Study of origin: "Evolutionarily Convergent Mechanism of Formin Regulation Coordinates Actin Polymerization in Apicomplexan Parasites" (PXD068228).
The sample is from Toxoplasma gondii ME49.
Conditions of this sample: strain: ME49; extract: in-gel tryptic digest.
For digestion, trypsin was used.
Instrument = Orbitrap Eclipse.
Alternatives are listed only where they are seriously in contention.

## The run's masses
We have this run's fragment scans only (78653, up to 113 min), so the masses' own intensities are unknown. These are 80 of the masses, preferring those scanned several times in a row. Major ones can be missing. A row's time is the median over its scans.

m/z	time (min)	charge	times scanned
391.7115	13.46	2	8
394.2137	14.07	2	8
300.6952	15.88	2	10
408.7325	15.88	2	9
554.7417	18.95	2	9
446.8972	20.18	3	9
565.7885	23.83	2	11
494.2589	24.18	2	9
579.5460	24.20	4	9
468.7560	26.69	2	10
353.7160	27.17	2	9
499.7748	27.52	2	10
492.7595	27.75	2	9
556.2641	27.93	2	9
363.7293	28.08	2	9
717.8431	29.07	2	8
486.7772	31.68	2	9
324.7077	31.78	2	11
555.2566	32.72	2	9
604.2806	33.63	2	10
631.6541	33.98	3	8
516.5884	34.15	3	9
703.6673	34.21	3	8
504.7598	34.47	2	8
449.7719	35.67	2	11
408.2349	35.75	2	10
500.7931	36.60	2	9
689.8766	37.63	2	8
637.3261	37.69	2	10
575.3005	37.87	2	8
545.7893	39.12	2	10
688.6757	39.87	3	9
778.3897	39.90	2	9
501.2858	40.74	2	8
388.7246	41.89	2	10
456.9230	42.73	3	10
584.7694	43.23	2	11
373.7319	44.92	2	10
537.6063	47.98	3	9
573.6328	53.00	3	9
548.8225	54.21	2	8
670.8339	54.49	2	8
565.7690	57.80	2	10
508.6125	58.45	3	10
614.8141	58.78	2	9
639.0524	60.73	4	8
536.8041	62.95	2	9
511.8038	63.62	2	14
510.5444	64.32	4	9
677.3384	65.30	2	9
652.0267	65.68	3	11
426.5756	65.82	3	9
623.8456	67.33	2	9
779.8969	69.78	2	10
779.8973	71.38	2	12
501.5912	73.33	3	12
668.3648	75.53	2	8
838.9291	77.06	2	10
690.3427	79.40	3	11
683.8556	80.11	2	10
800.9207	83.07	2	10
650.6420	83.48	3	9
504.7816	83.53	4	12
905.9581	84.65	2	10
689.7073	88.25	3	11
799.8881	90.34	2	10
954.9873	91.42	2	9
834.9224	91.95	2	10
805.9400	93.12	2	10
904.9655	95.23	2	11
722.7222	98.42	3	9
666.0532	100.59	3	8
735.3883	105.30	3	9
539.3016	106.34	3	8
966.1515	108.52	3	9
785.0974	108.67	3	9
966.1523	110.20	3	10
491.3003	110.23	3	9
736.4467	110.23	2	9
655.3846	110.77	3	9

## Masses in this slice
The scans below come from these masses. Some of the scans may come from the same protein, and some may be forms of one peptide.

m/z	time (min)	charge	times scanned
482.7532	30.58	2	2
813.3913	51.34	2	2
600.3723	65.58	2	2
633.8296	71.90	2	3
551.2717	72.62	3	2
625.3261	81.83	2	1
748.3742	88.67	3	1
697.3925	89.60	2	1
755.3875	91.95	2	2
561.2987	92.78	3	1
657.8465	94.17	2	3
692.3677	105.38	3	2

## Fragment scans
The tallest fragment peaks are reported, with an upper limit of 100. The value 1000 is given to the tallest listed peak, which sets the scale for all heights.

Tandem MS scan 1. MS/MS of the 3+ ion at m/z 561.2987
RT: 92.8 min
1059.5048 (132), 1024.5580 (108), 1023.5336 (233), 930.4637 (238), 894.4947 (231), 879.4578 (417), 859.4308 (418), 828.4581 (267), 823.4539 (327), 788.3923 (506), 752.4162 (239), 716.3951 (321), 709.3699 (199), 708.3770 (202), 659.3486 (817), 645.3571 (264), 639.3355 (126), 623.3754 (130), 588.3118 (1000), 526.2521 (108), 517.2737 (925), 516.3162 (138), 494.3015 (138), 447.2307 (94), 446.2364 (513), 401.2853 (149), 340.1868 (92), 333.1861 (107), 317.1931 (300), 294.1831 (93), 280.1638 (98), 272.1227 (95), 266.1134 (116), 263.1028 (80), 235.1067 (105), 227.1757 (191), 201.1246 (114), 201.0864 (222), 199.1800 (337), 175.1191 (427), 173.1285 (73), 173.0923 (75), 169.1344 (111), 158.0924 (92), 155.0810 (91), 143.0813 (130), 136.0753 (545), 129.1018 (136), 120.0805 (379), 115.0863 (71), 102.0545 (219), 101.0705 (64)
Peak identities:
- y1, 175.1191
- y3, 317.1931
- y4, 446.2364
- y5, 517.2737
- y6, 588.3118
- y7, 659.3486
- y8, 788.3923
- y9, 859.4308
- y10, 930.4637
- y11, 1059.5048
- b2, 227.1757
- b6, 623.3754
- b7, 752.4162
- b8, 823.4539
- b9, 894.4947
- b10, 1023.5336
- y1-NH3, 158.0924
- a2, 199.1800
- internal-AA-CO, 115.0863
- internal-AA, 143.0813
- internal-GP, 155.0810
- internal-EA-CO, 173.0923
- internal-EA, 201.0864
- internal-EAA, 272.1227
- internal-PLE, 340.1868
- imm E, 102.0545
Possible sequences:
- LLEGPLEAAEAAAEAAR 99%

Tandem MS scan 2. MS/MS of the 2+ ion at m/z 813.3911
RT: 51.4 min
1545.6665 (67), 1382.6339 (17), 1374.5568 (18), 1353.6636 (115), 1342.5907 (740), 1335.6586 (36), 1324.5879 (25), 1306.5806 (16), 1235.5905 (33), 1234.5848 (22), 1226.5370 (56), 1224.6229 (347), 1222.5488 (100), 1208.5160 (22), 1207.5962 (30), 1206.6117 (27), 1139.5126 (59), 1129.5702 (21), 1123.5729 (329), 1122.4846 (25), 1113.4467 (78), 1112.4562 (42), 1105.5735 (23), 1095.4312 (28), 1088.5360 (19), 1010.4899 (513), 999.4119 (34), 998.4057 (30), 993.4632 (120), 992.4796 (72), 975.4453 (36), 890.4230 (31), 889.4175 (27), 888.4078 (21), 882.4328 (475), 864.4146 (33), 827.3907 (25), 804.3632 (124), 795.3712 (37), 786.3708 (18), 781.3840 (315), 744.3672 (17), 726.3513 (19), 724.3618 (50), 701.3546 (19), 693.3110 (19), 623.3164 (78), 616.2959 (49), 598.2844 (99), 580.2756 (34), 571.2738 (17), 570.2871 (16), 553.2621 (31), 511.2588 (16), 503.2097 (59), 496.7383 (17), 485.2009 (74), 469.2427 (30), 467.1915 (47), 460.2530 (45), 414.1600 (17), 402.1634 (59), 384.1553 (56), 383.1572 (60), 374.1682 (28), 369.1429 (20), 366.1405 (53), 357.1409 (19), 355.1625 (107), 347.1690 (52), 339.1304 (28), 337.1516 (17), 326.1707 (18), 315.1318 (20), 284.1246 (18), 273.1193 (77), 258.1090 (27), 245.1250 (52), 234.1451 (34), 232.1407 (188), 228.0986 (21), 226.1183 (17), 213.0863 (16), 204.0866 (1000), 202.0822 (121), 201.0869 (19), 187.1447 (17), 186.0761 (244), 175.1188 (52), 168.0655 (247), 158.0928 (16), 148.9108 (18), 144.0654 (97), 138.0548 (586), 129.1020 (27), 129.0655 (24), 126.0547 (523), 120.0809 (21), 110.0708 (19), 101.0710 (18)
Peak identities:
- y1, 175.1188
- y2, 232.1407
- y3, 347.1690
- y4, 460.2530
- y5, 623.3164
- y6, 724.3618
- y7, 781.3840
- y8, 882.4328
- y9, 1010.4899
- y10, 1123.5729
- y11, 1224.6229
- y12, 1353.6636
- b3, 202.0822
- b4, 273.1193
- b5, 402.1634
- b6, 503.2097
- b7, 616.2959
- y1-NH3, 158.0928
- y8-H2O, 864.4146
- y9-H2O, 992.4796
- y9-NH3, 993.4632
- y9-H2O++, 496.7383
- y10-H2O, 1105.5735
- y11-H2O, 1206.6117
- y11-NH3, 1207.5962
- y12-H2O, 1335.6586
- b5-H2O, 384.1553
- b6-H2O, 485.2009
- b7-H2O, 598.2844
- b9-H2O, 827.3907
- a4, 245.1250
- a5, 374.1682
- internal-GAE, 258.1090
- internal-GGAE, 315.1318
- imm Q, 101.0710
Possible sequences:
- SGGAETLQTGTYLDGR 99%

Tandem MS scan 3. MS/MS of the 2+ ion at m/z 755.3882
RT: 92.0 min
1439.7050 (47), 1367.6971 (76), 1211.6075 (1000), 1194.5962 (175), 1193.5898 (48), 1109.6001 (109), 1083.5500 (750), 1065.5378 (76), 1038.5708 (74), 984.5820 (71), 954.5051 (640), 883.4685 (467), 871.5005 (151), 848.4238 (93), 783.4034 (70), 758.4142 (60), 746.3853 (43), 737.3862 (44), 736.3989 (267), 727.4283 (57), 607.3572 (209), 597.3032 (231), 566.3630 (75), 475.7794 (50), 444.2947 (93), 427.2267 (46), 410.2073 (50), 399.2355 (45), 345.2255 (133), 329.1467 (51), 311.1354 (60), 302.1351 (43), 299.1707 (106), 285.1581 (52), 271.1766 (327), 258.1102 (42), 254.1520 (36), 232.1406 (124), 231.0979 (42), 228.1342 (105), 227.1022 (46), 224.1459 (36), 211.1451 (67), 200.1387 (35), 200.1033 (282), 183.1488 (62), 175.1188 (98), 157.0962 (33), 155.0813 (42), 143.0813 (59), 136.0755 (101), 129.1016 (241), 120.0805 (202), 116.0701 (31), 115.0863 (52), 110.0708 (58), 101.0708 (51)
Peak identities:
- y1, 175.1188
- y2, 232.1406
- y3, 345.2255
- y4, 444.2947
- y5, 607.3572
- y6, 736.3989
- y7, 883.4685
- y8, 954.5051
- y9, 1083.5500
- y10, 1211.6075
- y12, 1367.6971
- b2, 143.0813
- b3, 200.1033
- b4, 299.1707
- b5, 427.2267
- y9-H2O, 1065.5378
- y10-H2O, 1193.5898
- y10-H2O++, 597.3032
- b5-NH3, 410.2073
- a2, 115.0863
- a4, 271.1766
- a5, 399.2355
- parent-H2O++, 746.3853
- internal-GV-CO, 129.1016
- internal-GV, 157.0962
- internal-VQ-CO, 200.1387
- internal-VQ, 228.1342
- internal-QE, 258.1102
- internal-GVQ, 285.1581
- internal-QEA-H2O, 311.1354
- internal-QEA, 329.1467
- imm Q, 101.0708
- imm F, 120.0805
- imm Y, 136.0755
Possible sequences:
- AAGVQEAFEYVLGR 99%

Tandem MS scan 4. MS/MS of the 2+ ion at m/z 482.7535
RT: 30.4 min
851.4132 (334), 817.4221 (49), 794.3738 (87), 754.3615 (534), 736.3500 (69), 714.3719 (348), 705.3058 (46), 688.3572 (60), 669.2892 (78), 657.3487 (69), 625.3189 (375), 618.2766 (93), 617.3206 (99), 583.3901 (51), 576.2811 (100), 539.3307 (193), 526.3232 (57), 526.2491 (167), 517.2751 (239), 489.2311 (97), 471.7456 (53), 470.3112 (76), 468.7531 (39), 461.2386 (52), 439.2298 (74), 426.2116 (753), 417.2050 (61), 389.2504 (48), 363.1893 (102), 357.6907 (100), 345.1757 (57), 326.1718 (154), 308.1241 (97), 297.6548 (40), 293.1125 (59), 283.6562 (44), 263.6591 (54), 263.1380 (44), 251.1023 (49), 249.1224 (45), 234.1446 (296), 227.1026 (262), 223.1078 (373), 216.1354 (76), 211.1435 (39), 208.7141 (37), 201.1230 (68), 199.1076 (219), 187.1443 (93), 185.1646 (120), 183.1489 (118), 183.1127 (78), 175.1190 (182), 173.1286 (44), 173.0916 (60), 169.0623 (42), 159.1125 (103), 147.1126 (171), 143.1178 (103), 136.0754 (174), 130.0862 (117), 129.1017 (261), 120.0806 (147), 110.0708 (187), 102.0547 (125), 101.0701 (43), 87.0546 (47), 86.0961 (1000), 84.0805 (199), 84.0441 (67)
Peak identities:
- y1, 147.1126
- y2, 234.1446
- y3, 363.1893
- y4, 526.2491
- y5, 625.3189
- y6, 754.3615
- y7, 851.4132
- y7++, 426.2116
- b2, 211.1435
- y1-H2O, 129.1017
- y1-NH3, 130.0862
- y2-H2O, 216.1354
- y3-H2O, 345.1757
- y6-H2O, 736.3500
- y7-H2O++, 417.2050
- a2, 183.1489
- internal-PE-CO, 199.1076
- internal-PE, 227.1026
- internal-VY, 263.1380
- internal-YE, 293.1125
- internal-PEV, 326.1718
- internal-PEVY, 489.2311
- internal-PEVYE, 618.2766
- internal-PEVYES, 705.3058
- imm E-H2O, 84.0441
- imm K-NH3, 84.0805
- imm L/I, 86.0961
- imm E, 102.0547
- imm Y, 136.0754
Possible sequences:
- LPEVYESK 99%

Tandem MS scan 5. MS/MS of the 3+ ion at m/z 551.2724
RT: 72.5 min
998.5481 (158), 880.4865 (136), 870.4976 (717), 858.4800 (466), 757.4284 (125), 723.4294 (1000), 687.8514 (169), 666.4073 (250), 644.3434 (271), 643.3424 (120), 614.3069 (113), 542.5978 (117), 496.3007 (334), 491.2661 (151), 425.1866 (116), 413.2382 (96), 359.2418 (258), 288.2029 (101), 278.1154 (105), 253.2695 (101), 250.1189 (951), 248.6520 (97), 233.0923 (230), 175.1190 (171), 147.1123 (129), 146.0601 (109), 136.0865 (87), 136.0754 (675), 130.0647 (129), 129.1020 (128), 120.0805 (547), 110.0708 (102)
Peak identities:
- y1, 175.1190
- y2, 288.2029
- y3, 359.2418
- y4, 496.3007
- y4++, 248.6520
- y6, 666.4073
- y7, 723.4294
- y8, 870.4976
- y9, 998.5481
- y11++, 614.3069
- y12++, 687.8514
- b2, 278.1154
- b3, 425.1866
- y9-NH3++, 491.2661
- a2, 250.1189
- imm H, 110.0708
- imm F, 120.0805
- imm Y, 136.0754
Possible sequences:
- NYFDNQFGGLHALR 99%

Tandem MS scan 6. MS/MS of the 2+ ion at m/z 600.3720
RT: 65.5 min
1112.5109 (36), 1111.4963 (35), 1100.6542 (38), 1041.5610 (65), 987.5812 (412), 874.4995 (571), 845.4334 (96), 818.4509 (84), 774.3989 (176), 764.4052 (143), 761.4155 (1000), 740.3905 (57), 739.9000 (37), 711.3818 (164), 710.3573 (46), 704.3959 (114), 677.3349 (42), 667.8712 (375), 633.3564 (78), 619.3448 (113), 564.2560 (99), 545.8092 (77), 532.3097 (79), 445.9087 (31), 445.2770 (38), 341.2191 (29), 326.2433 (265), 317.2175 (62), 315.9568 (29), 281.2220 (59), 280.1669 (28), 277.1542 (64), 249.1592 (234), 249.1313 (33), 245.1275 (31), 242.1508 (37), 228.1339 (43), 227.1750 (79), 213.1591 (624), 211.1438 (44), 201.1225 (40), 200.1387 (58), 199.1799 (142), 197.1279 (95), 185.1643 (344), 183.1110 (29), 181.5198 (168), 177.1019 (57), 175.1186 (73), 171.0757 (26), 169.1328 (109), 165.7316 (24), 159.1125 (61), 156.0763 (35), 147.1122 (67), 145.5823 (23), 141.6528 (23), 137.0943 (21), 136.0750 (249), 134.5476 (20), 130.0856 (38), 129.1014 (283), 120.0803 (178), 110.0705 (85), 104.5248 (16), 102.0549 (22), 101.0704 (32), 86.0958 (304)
Peak identities:
- y1, 147.1122
- y3, 317.2175
- y4, 445.2770
- y5, 532.3097
- y6, 633.3564
- y7, 704.3959
- y8, 761.4155
- y9, 874.4995
- y10, 987.5812
- b2, 213.1591
- b3, 326.2433
- y1-H2O, 129.1014
- y1-NH3, 130.0856
- a2, 185.1643
- internal-LL-CO, 199.1799
- internal-LL, 227.1750
- internal-LGA, 242.1508
- imm L/I, 86.0958
- imm Q, 101.0704
Possible sequences:
- VLLLGATSQGLK 99%

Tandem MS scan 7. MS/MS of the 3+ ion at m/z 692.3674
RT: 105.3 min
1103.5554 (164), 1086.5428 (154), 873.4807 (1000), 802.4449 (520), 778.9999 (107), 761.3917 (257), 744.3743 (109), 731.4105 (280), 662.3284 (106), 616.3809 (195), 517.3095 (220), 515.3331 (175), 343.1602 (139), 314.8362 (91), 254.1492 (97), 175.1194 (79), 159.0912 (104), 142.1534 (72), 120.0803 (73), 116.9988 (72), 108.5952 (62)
Peak identities:
- y1, 175.1194
- y5, 517.3095
- y6, 616.3809
- y7, 731.4105
- y8, 802.4449
- y9, 873.4807
- b6, 662.3284
- b7, 761.3917
- b10, 1103.5554
- b7-NH3, 744.3743
- internal-LDN, 343.1602
Possible sequences:
- QHPLDAVLDNVAADVAATVR 90%

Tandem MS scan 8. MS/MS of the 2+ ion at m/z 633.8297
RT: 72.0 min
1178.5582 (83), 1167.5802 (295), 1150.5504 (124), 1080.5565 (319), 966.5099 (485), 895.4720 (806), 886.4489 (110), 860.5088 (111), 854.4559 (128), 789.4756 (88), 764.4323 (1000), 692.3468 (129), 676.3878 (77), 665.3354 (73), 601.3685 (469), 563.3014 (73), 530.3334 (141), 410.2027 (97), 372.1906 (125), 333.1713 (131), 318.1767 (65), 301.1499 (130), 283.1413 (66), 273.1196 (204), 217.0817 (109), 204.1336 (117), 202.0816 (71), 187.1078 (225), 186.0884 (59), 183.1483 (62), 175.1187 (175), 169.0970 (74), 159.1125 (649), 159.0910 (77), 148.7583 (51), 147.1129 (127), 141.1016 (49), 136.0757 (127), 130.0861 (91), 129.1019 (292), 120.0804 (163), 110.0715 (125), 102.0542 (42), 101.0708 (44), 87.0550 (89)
Peak identities:
- y1, 175.1187
- y4, 530.3334
- y5, 601.3685
- y6, 764.4323
- y7, 895.4720
- y8, 966.5099
- y9, 1080.5565
- y10, 1167.5802
- b2, 187.1078
- b3, 301.1499
- b4, 372.1906
- y10-NH3, 1150.5504
- b2-H2O, 169.0970
- b3-H2O, 283.1413
- a2, 159.1125
- internal-NA, 186.0884
- internal-SN, 202.0816
- internal-SNA, 273.1196
- imm N, 87.0550
- imm E, 102.0542
- imm Y, 136.0757
Possible sequences:
- VSNAMYAILER 99%

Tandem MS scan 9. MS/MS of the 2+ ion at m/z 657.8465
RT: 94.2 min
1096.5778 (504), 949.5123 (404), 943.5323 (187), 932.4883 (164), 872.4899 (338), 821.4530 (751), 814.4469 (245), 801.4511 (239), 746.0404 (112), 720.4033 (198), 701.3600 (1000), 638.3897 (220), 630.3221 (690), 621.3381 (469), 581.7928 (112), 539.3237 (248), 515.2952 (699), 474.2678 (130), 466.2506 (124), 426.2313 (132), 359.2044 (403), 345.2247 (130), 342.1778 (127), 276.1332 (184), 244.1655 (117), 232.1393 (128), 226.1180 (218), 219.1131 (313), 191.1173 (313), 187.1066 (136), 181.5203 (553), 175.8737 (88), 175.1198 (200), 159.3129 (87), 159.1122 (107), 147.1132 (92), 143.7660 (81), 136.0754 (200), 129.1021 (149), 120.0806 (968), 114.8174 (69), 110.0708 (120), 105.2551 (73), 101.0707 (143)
Peak identities:
- y1, 175.1198
- y2, 232.1393
- y3, 345.2247
- y4, 474.2678
- y5, 621.3381
- y6, 720.4033
- y7, 821.4530
- y8, 949.5123
- y9, 1096.5778
- b2, 219.1131
- y8-NH3, 932.4883
- y8-H2O++, 466.2506
- a2, 191.1173
- internal-FQ, 276.1332
- imm Q, 101.0707
- imm F, 120.0806
Possible sequences:
- AFFQTVFEIGR 99%

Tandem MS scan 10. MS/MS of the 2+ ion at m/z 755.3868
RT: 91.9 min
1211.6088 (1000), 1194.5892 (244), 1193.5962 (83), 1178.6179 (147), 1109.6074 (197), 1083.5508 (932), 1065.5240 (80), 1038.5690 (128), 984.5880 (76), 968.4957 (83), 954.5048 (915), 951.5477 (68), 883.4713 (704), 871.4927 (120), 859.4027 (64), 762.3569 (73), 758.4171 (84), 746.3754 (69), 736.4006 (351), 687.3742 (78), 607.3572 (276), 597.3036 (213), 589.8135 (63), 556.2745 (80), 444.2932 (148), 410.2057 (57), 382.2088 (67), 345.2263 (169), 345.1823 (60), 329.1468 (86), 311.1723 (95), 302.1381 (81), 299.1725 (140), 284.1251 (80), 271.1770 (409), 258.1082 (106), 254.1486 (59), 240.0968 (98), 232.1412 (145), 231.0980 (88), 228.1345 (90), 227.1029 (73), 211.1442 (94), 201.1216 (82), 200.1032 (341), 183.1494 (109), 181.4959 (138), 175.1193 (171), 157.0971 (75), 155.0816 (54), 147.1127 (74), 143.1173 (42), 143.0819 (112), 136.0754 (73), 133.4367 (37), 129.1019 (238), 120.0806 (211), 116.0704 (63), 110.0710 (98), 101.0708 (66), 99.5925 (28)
The same precursor as scan 3 and at about the same time. The peaks in common include scan 3's y3, y4, y5, y6, y7, y8, y9 and y10.
Peak identities:
- y1, 175.1193
- y2, 232.1412
- y3, 345.2263
- y4, 444.2932
- y5, 607.3572
- y6, 736.4006
- y7, 883.4713
- y8, 954.5048
- y9, 1083.5508
- y10, 1211.6088
- b2, 143.0819
- b3, 200.1032
- b4, 299.1725
- b6, 556.2745
- y10-H2O, 1193.5962
- y10-NH3, 1194.5892
- y10-H2O++, 597.3036
- b5-NH3, 410.2057
- a4, 271.1770
- internal-GV-CO, 129.1019
- internal-GV, 157.0971
- internal-VQ, 228.1345
- internal-QE-H2O, 240.0968
- internal-QE, 258.1082
- internal-QEA, 329.1468
- imm Q, 101.0708
- imm F, 120.0806
- imm Y, 136.0754
Possible sequences:
- AAGVQEAFEYVLGR 99%

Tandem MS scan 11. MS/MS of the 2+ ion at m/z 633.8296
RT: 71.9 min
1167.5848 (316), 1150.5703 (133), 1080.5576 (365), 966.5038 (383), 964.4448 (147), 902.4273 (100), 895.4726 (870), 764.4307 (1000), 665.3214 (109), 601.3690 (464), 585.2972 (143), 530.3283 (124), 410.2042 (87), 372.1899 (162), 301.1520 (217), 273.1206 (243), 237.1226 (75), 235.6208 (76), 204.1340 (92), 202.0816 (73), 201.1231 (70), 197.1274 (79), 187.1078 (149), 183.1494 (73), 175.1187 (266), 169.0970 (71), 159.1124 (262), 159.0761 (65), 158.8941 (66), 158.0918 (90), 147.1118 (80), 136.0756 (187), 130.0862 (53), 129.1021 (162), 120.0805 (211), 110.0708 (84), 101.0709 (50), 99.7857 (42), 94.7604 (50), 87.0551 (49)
Same precursor as scan 8 and at about the same time. Recurring here: scan 8's y1, y4, y5, y6, y7, y8, y9 and y10.
Peak identities:
- y1, 175.1187
- y4, 530.3283
- y5, 601.3690
- y6, 764.4307
- y7, 895.4726
- y8, 966.5038
- y9, 1080.5576
- y10, 1167.5848
- b2, 187.1078
- b3, 301.1520
- b4, 372.1899
- y1-NH3, 158.0918
- y10-NH3, 1150.5703
- b2-H2O, 169.0970
- a2, 159.1124
- internal-SN, 202.0816
- internal-SNA, 273.1206
- imm N, 87.0551
- imm Y, 136.0756
Possible sequences:
- VSNAMYAILER 99%

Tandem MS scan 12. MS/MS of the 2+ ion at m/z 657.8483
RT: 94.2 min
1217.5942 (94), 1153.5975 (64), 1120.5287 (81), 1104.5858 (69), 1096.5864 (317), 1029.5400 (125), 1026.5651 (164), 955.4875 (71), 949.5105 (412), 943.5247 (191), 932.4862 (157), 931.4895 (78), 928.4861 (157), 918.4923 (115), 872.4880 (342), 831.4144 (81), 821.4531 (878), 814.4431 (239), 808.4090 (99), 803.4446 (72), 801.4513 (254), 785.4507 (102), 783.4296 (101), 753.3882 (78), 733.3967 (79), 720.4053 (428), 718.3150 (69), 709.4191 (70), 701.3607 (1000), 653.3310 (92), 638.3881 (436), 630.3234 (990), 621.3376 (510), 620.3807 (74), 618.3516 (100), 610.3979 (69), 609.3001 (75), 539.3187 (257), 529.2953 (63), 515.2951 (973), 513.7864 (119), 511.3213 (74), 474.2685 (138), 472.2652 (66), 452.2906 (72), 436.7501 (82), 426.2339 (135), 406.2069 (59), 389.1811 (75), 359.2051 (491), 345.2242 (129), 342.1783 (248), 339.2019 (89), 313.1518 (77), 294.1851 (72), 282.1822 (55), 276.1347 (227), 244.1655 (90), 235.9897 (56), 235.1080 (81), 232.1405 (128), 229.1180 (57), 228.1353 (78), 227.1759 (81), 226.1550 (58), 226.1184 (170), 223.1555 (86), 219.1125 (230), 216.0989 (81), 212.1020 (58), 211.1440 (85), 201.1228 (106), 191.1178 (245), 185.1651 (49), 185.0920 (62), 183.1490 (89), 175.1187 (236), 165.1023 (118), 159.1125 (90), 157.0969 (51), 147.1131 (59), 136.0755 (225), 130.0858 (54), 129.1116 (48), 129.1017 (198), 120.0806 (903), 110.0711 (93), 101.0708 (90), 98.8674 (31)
Same precursor as scan 9 and at about the same time. The peaks in common include scan 9's y2, y3, y4, y5, y6, y7, y8 and y9.
Peak identities:
- y1, 175.1187
- y2, 232.1405
- y3, 345.2242
- y4, 474.2685
- y5, 621.3376
- y6, 720.4053
- y7, 821.4531
- y8, 949.5105
- y9, 1096.5864
- b2, 219.1125
- y7-H2O, 803.4446
- y8-H2O, 931.4895
- y8-NH3, 932.4862
- a2, 191.1178
- imm Q, 101.0708
- imm F, 120.0806
Possible sequences:
- AFFQTVFEIGR 99%

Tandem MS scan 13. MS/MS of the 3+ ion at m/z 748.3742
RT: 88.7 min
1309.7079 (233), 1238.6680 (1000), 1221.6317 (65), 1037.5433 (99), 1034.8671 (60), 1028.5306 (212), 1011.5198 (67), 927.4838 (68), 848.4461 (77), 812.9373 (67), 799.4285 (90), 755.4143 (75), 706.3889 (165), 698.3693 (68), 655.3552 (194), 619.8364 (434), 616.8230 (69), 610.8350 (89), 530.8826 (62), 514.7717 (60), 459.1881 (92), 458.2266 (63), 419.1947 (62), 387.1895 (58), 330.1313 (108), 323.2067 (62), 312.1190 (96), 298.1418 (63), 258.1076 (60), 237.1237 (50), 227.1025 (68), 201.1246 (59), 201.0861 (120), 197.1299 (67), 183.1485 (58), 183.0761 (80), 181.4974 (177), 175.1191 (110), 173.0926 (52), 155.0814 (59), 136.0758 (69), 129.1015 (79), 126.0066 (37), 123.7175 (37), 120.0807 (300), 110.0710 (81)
Peak identities:
- y1, 175.1191
- y5, 698.3693
- y6, 799.4285
- y7, 927.4838
- y8, 1028.5306
- y8++, 514.7717
- y10, 1238.6680
- y10++, 619.8364
- y11, 1309.7079
- y11++, 655.3552
- y13++, 755.4143
- y14++, 812.9373
- y15++, 848.4461
- b2, 201.0861
- b3, 330.1313
- y10-NH3, 1221.6317
- y10-H2O++, 610.8350
- b2-H2O, 183.0761
- b3-H2O, 312.1190
- b4-H2O, 459.1881
- a2, 173.0926
- internal-SL, 201.1246
- internal-AAD, 258.1076
- internal-ADSL, 387.1895
- internal-AEFA, 419.1947
- imm H, 110.0710
- imm F, 120.0807
Possible sequences:
- EAEFAADSLAPLTQTHSWLR 99%

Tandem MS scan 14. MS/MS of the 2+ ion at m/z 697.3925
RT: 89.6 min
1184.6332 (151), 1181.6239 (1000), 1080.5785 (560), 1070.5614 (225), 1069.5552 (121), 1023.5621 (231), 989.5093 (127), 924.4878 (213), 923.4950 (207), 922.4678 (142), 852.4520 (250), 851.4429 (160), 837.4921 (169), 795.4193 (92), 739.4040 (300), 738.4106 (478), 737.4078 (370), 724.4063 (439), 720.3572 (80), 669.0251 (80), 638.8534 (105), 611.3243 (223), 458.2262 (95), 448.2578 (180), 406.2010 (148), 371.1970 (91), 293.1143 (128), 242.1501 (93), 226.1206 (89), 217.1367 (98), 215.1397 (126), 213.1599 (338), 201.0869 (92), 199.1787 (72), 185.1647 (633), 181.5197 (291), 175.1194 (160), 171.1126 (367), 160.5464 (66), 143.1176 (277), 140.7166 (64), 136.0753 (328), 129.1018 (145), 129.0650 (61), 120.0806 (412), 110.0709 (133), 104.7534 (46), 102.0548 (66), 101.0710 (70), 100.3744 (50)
Peak identities:
- y4, 448.2578
- y5, 611.3243
- y6, 724.4063
- y7, 837.4921
- y9, 1023.5621
- y10, 1080.5785
- y11, 1181.6239
- b2, 213.1599
- y1-H2O, 129.1018
- y12-H2O++, 638.8534
- a2, 185.1647
- internal-LT, 215.1397
- imm E, 102.0548
- imm Y, 136.0753
Possible sequences:
- VLTGGEILYGMIK 99%

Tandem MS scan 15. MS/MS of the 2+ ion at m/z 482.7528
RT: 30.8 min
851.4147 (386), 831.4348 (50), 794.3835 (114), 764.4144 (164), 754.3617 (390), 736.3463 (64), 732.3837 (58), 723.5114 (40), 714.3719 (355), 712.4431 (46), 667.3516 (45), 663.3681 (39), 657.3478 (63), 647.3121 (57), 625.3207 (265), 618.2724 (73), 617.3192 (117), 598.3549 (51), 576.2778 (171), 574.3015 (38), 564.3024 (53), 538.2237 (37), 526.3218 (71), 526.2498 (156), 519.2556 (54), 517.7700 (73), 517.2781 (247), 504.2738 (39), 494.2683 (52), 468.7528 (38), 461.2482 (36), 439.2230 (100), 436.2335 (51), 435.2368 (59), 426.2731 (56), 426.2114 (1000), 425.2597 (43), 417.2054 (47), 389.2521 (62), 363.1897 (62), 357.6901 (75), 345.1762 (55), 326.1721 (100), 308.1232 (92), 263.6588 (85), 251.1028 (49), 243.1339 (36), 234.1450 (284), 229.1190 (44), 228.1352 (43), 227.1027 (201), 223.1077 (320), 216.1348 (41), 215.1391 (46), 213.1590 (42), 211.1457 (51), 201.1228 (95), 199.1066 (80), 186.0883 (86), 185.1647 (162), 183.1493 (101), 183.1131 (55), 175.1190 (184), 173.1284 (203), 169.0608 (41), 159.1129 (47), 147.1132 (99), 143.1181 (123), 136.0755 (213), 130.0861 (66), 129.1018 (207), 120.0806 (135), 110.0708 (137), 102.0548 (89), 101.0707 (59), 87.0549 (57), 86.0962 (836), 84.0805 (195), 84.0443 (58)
The same precursor as scan 4 and at about the same time. Shared peaks include scan 4's y1, y2, y3, y4, y5, y6, y7 and y7++.
Peak identities:
- y1, 147.1132
- y2, 234.1450
- y3, 363.1897
- y4, 526.2498
- y5, 625.3207
- y6, 754.3617
- y7, 851.4147
- y7++, 426.2114
- b2, 211.1457
- y1-H2O, 129.1018
- y1-NH3, 130.0861
- y2-H2O, 216.1348
- y3-H2O, 345.1762
- y6-H2O, 736.3463
- y7-H2O++, 417.2054
- a2, 183.1493
- internal-PE-CO, 199.1066
- internal-EV-CO, 201.1228
- internal-PE, 227.1027
- internal-EV, 229.1190
- internal-PEV, 326.1721
- imm E-H2O, 84.0443
- imm K-NH3, 84.0805
- imm L/I, 86.0962
- imm E, 102.0548
- imm Y, 136.0755
Possible sequences:
- LPEVYESK 99%

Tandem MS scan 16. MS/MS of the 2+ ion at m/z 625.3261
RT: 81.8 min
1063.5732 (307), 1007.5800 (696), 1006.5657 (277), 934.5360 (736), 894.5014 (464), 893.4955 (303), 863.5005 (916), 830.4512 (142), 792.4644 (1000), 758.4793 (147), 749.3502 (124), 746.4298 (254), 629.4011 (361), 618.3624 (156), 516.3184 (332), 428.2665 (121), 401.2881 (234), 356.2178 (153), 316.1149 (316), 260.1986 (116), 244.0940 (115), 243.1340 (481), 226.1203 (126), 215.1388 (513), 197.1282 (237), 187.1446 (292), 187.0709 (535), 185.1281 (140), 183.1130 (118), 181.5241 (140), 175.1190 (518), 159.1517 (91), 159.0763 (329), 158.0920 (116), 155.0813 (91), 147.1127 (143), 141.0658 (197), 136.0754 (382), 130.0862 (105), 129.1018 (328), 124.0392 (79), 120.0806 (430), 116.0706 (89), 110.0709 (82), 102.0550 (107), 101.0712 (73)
Peak identities:
- y1, 175.1190
- y3, 401.2881
- y4, 516.3184
- y5, 629.4011
- y6, 792.4644
- y7, 863.5005
- y8, 934.5360
- y9, 1063.5732
- b2, 187.0709
- b3, 316.1149
- y1-NH3, 158.0920
- a2, 159.0763
- imm E, 102.0550
- imm Y, 136.0754
Possible sequences:
- GEEAAYLDLLR 99%

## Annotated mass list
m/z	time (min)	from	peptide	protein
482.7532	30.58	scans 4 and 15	LPEVYESK	Adenylosuccinate lyase, putative (A0A125YIR0)
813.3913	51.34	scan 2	SGGAETLQTGTYLDGR	ARM repeat protein (A0A125YLM7)
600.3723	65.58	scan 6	VLLLGATSQGLK	ARM repeat protein (A0A125YLM7)
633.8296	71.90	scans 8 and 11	VSNAMYAILER	Adenylosuccinate lyase, putative (A0A125YIR0)
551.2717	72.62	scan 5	NYFDNQFGGLHALR	Adenylosuccinate lyase, putative (A0A125YIR0)
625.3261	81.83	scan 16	GEEAAYLDLLR	ARM repeat protein (A0A125YLM7)
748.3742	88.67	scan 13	EAEFAADSLAPLTQTHSWLR	ARM repeat protein (A0A125YLM7)
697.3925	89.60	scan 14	VLTGGEILYGMIK	ARM repeat protein (A0A125YLM7)
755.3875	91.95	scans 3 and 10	AAGVQEAFEYVLGR	ARM repeat protein (A0A125YLM7)
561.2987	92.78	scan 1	LLEGPLEAAEAAAEAAR	Adenylosuccinate lyase, putative (A0A125YIR0)
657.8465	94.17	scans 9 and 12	AFFQTVFEIGR	Adenylosuccinate lyase, putative (A0A125YIR0)
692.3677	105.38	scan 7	QHPLDAVLDNVAADVAATVR	Adenylosuccinate lyase, putative (A0A125YIR0)

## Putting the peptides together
- Scans 1, 4, 5, 7, 8, 9, 11, 12 and 15: 6 peptides of Adenylosuccinate lyase, putative (TGME49_277760, A0A125YIR0). These scans cover residues 33-49, 100-119, 245-255, 516-526, 574-581 and 586-599 of its 661 residues.
- Scans 2, 3, 6, 10, 13, 14 and 16: 6 peptides of ARM repeat protein (TGME49_249730, A0A125YLM7). These scans cover residues 54-66, 179-194, 316-335, 580-602 and 850-863 of its 891 residues.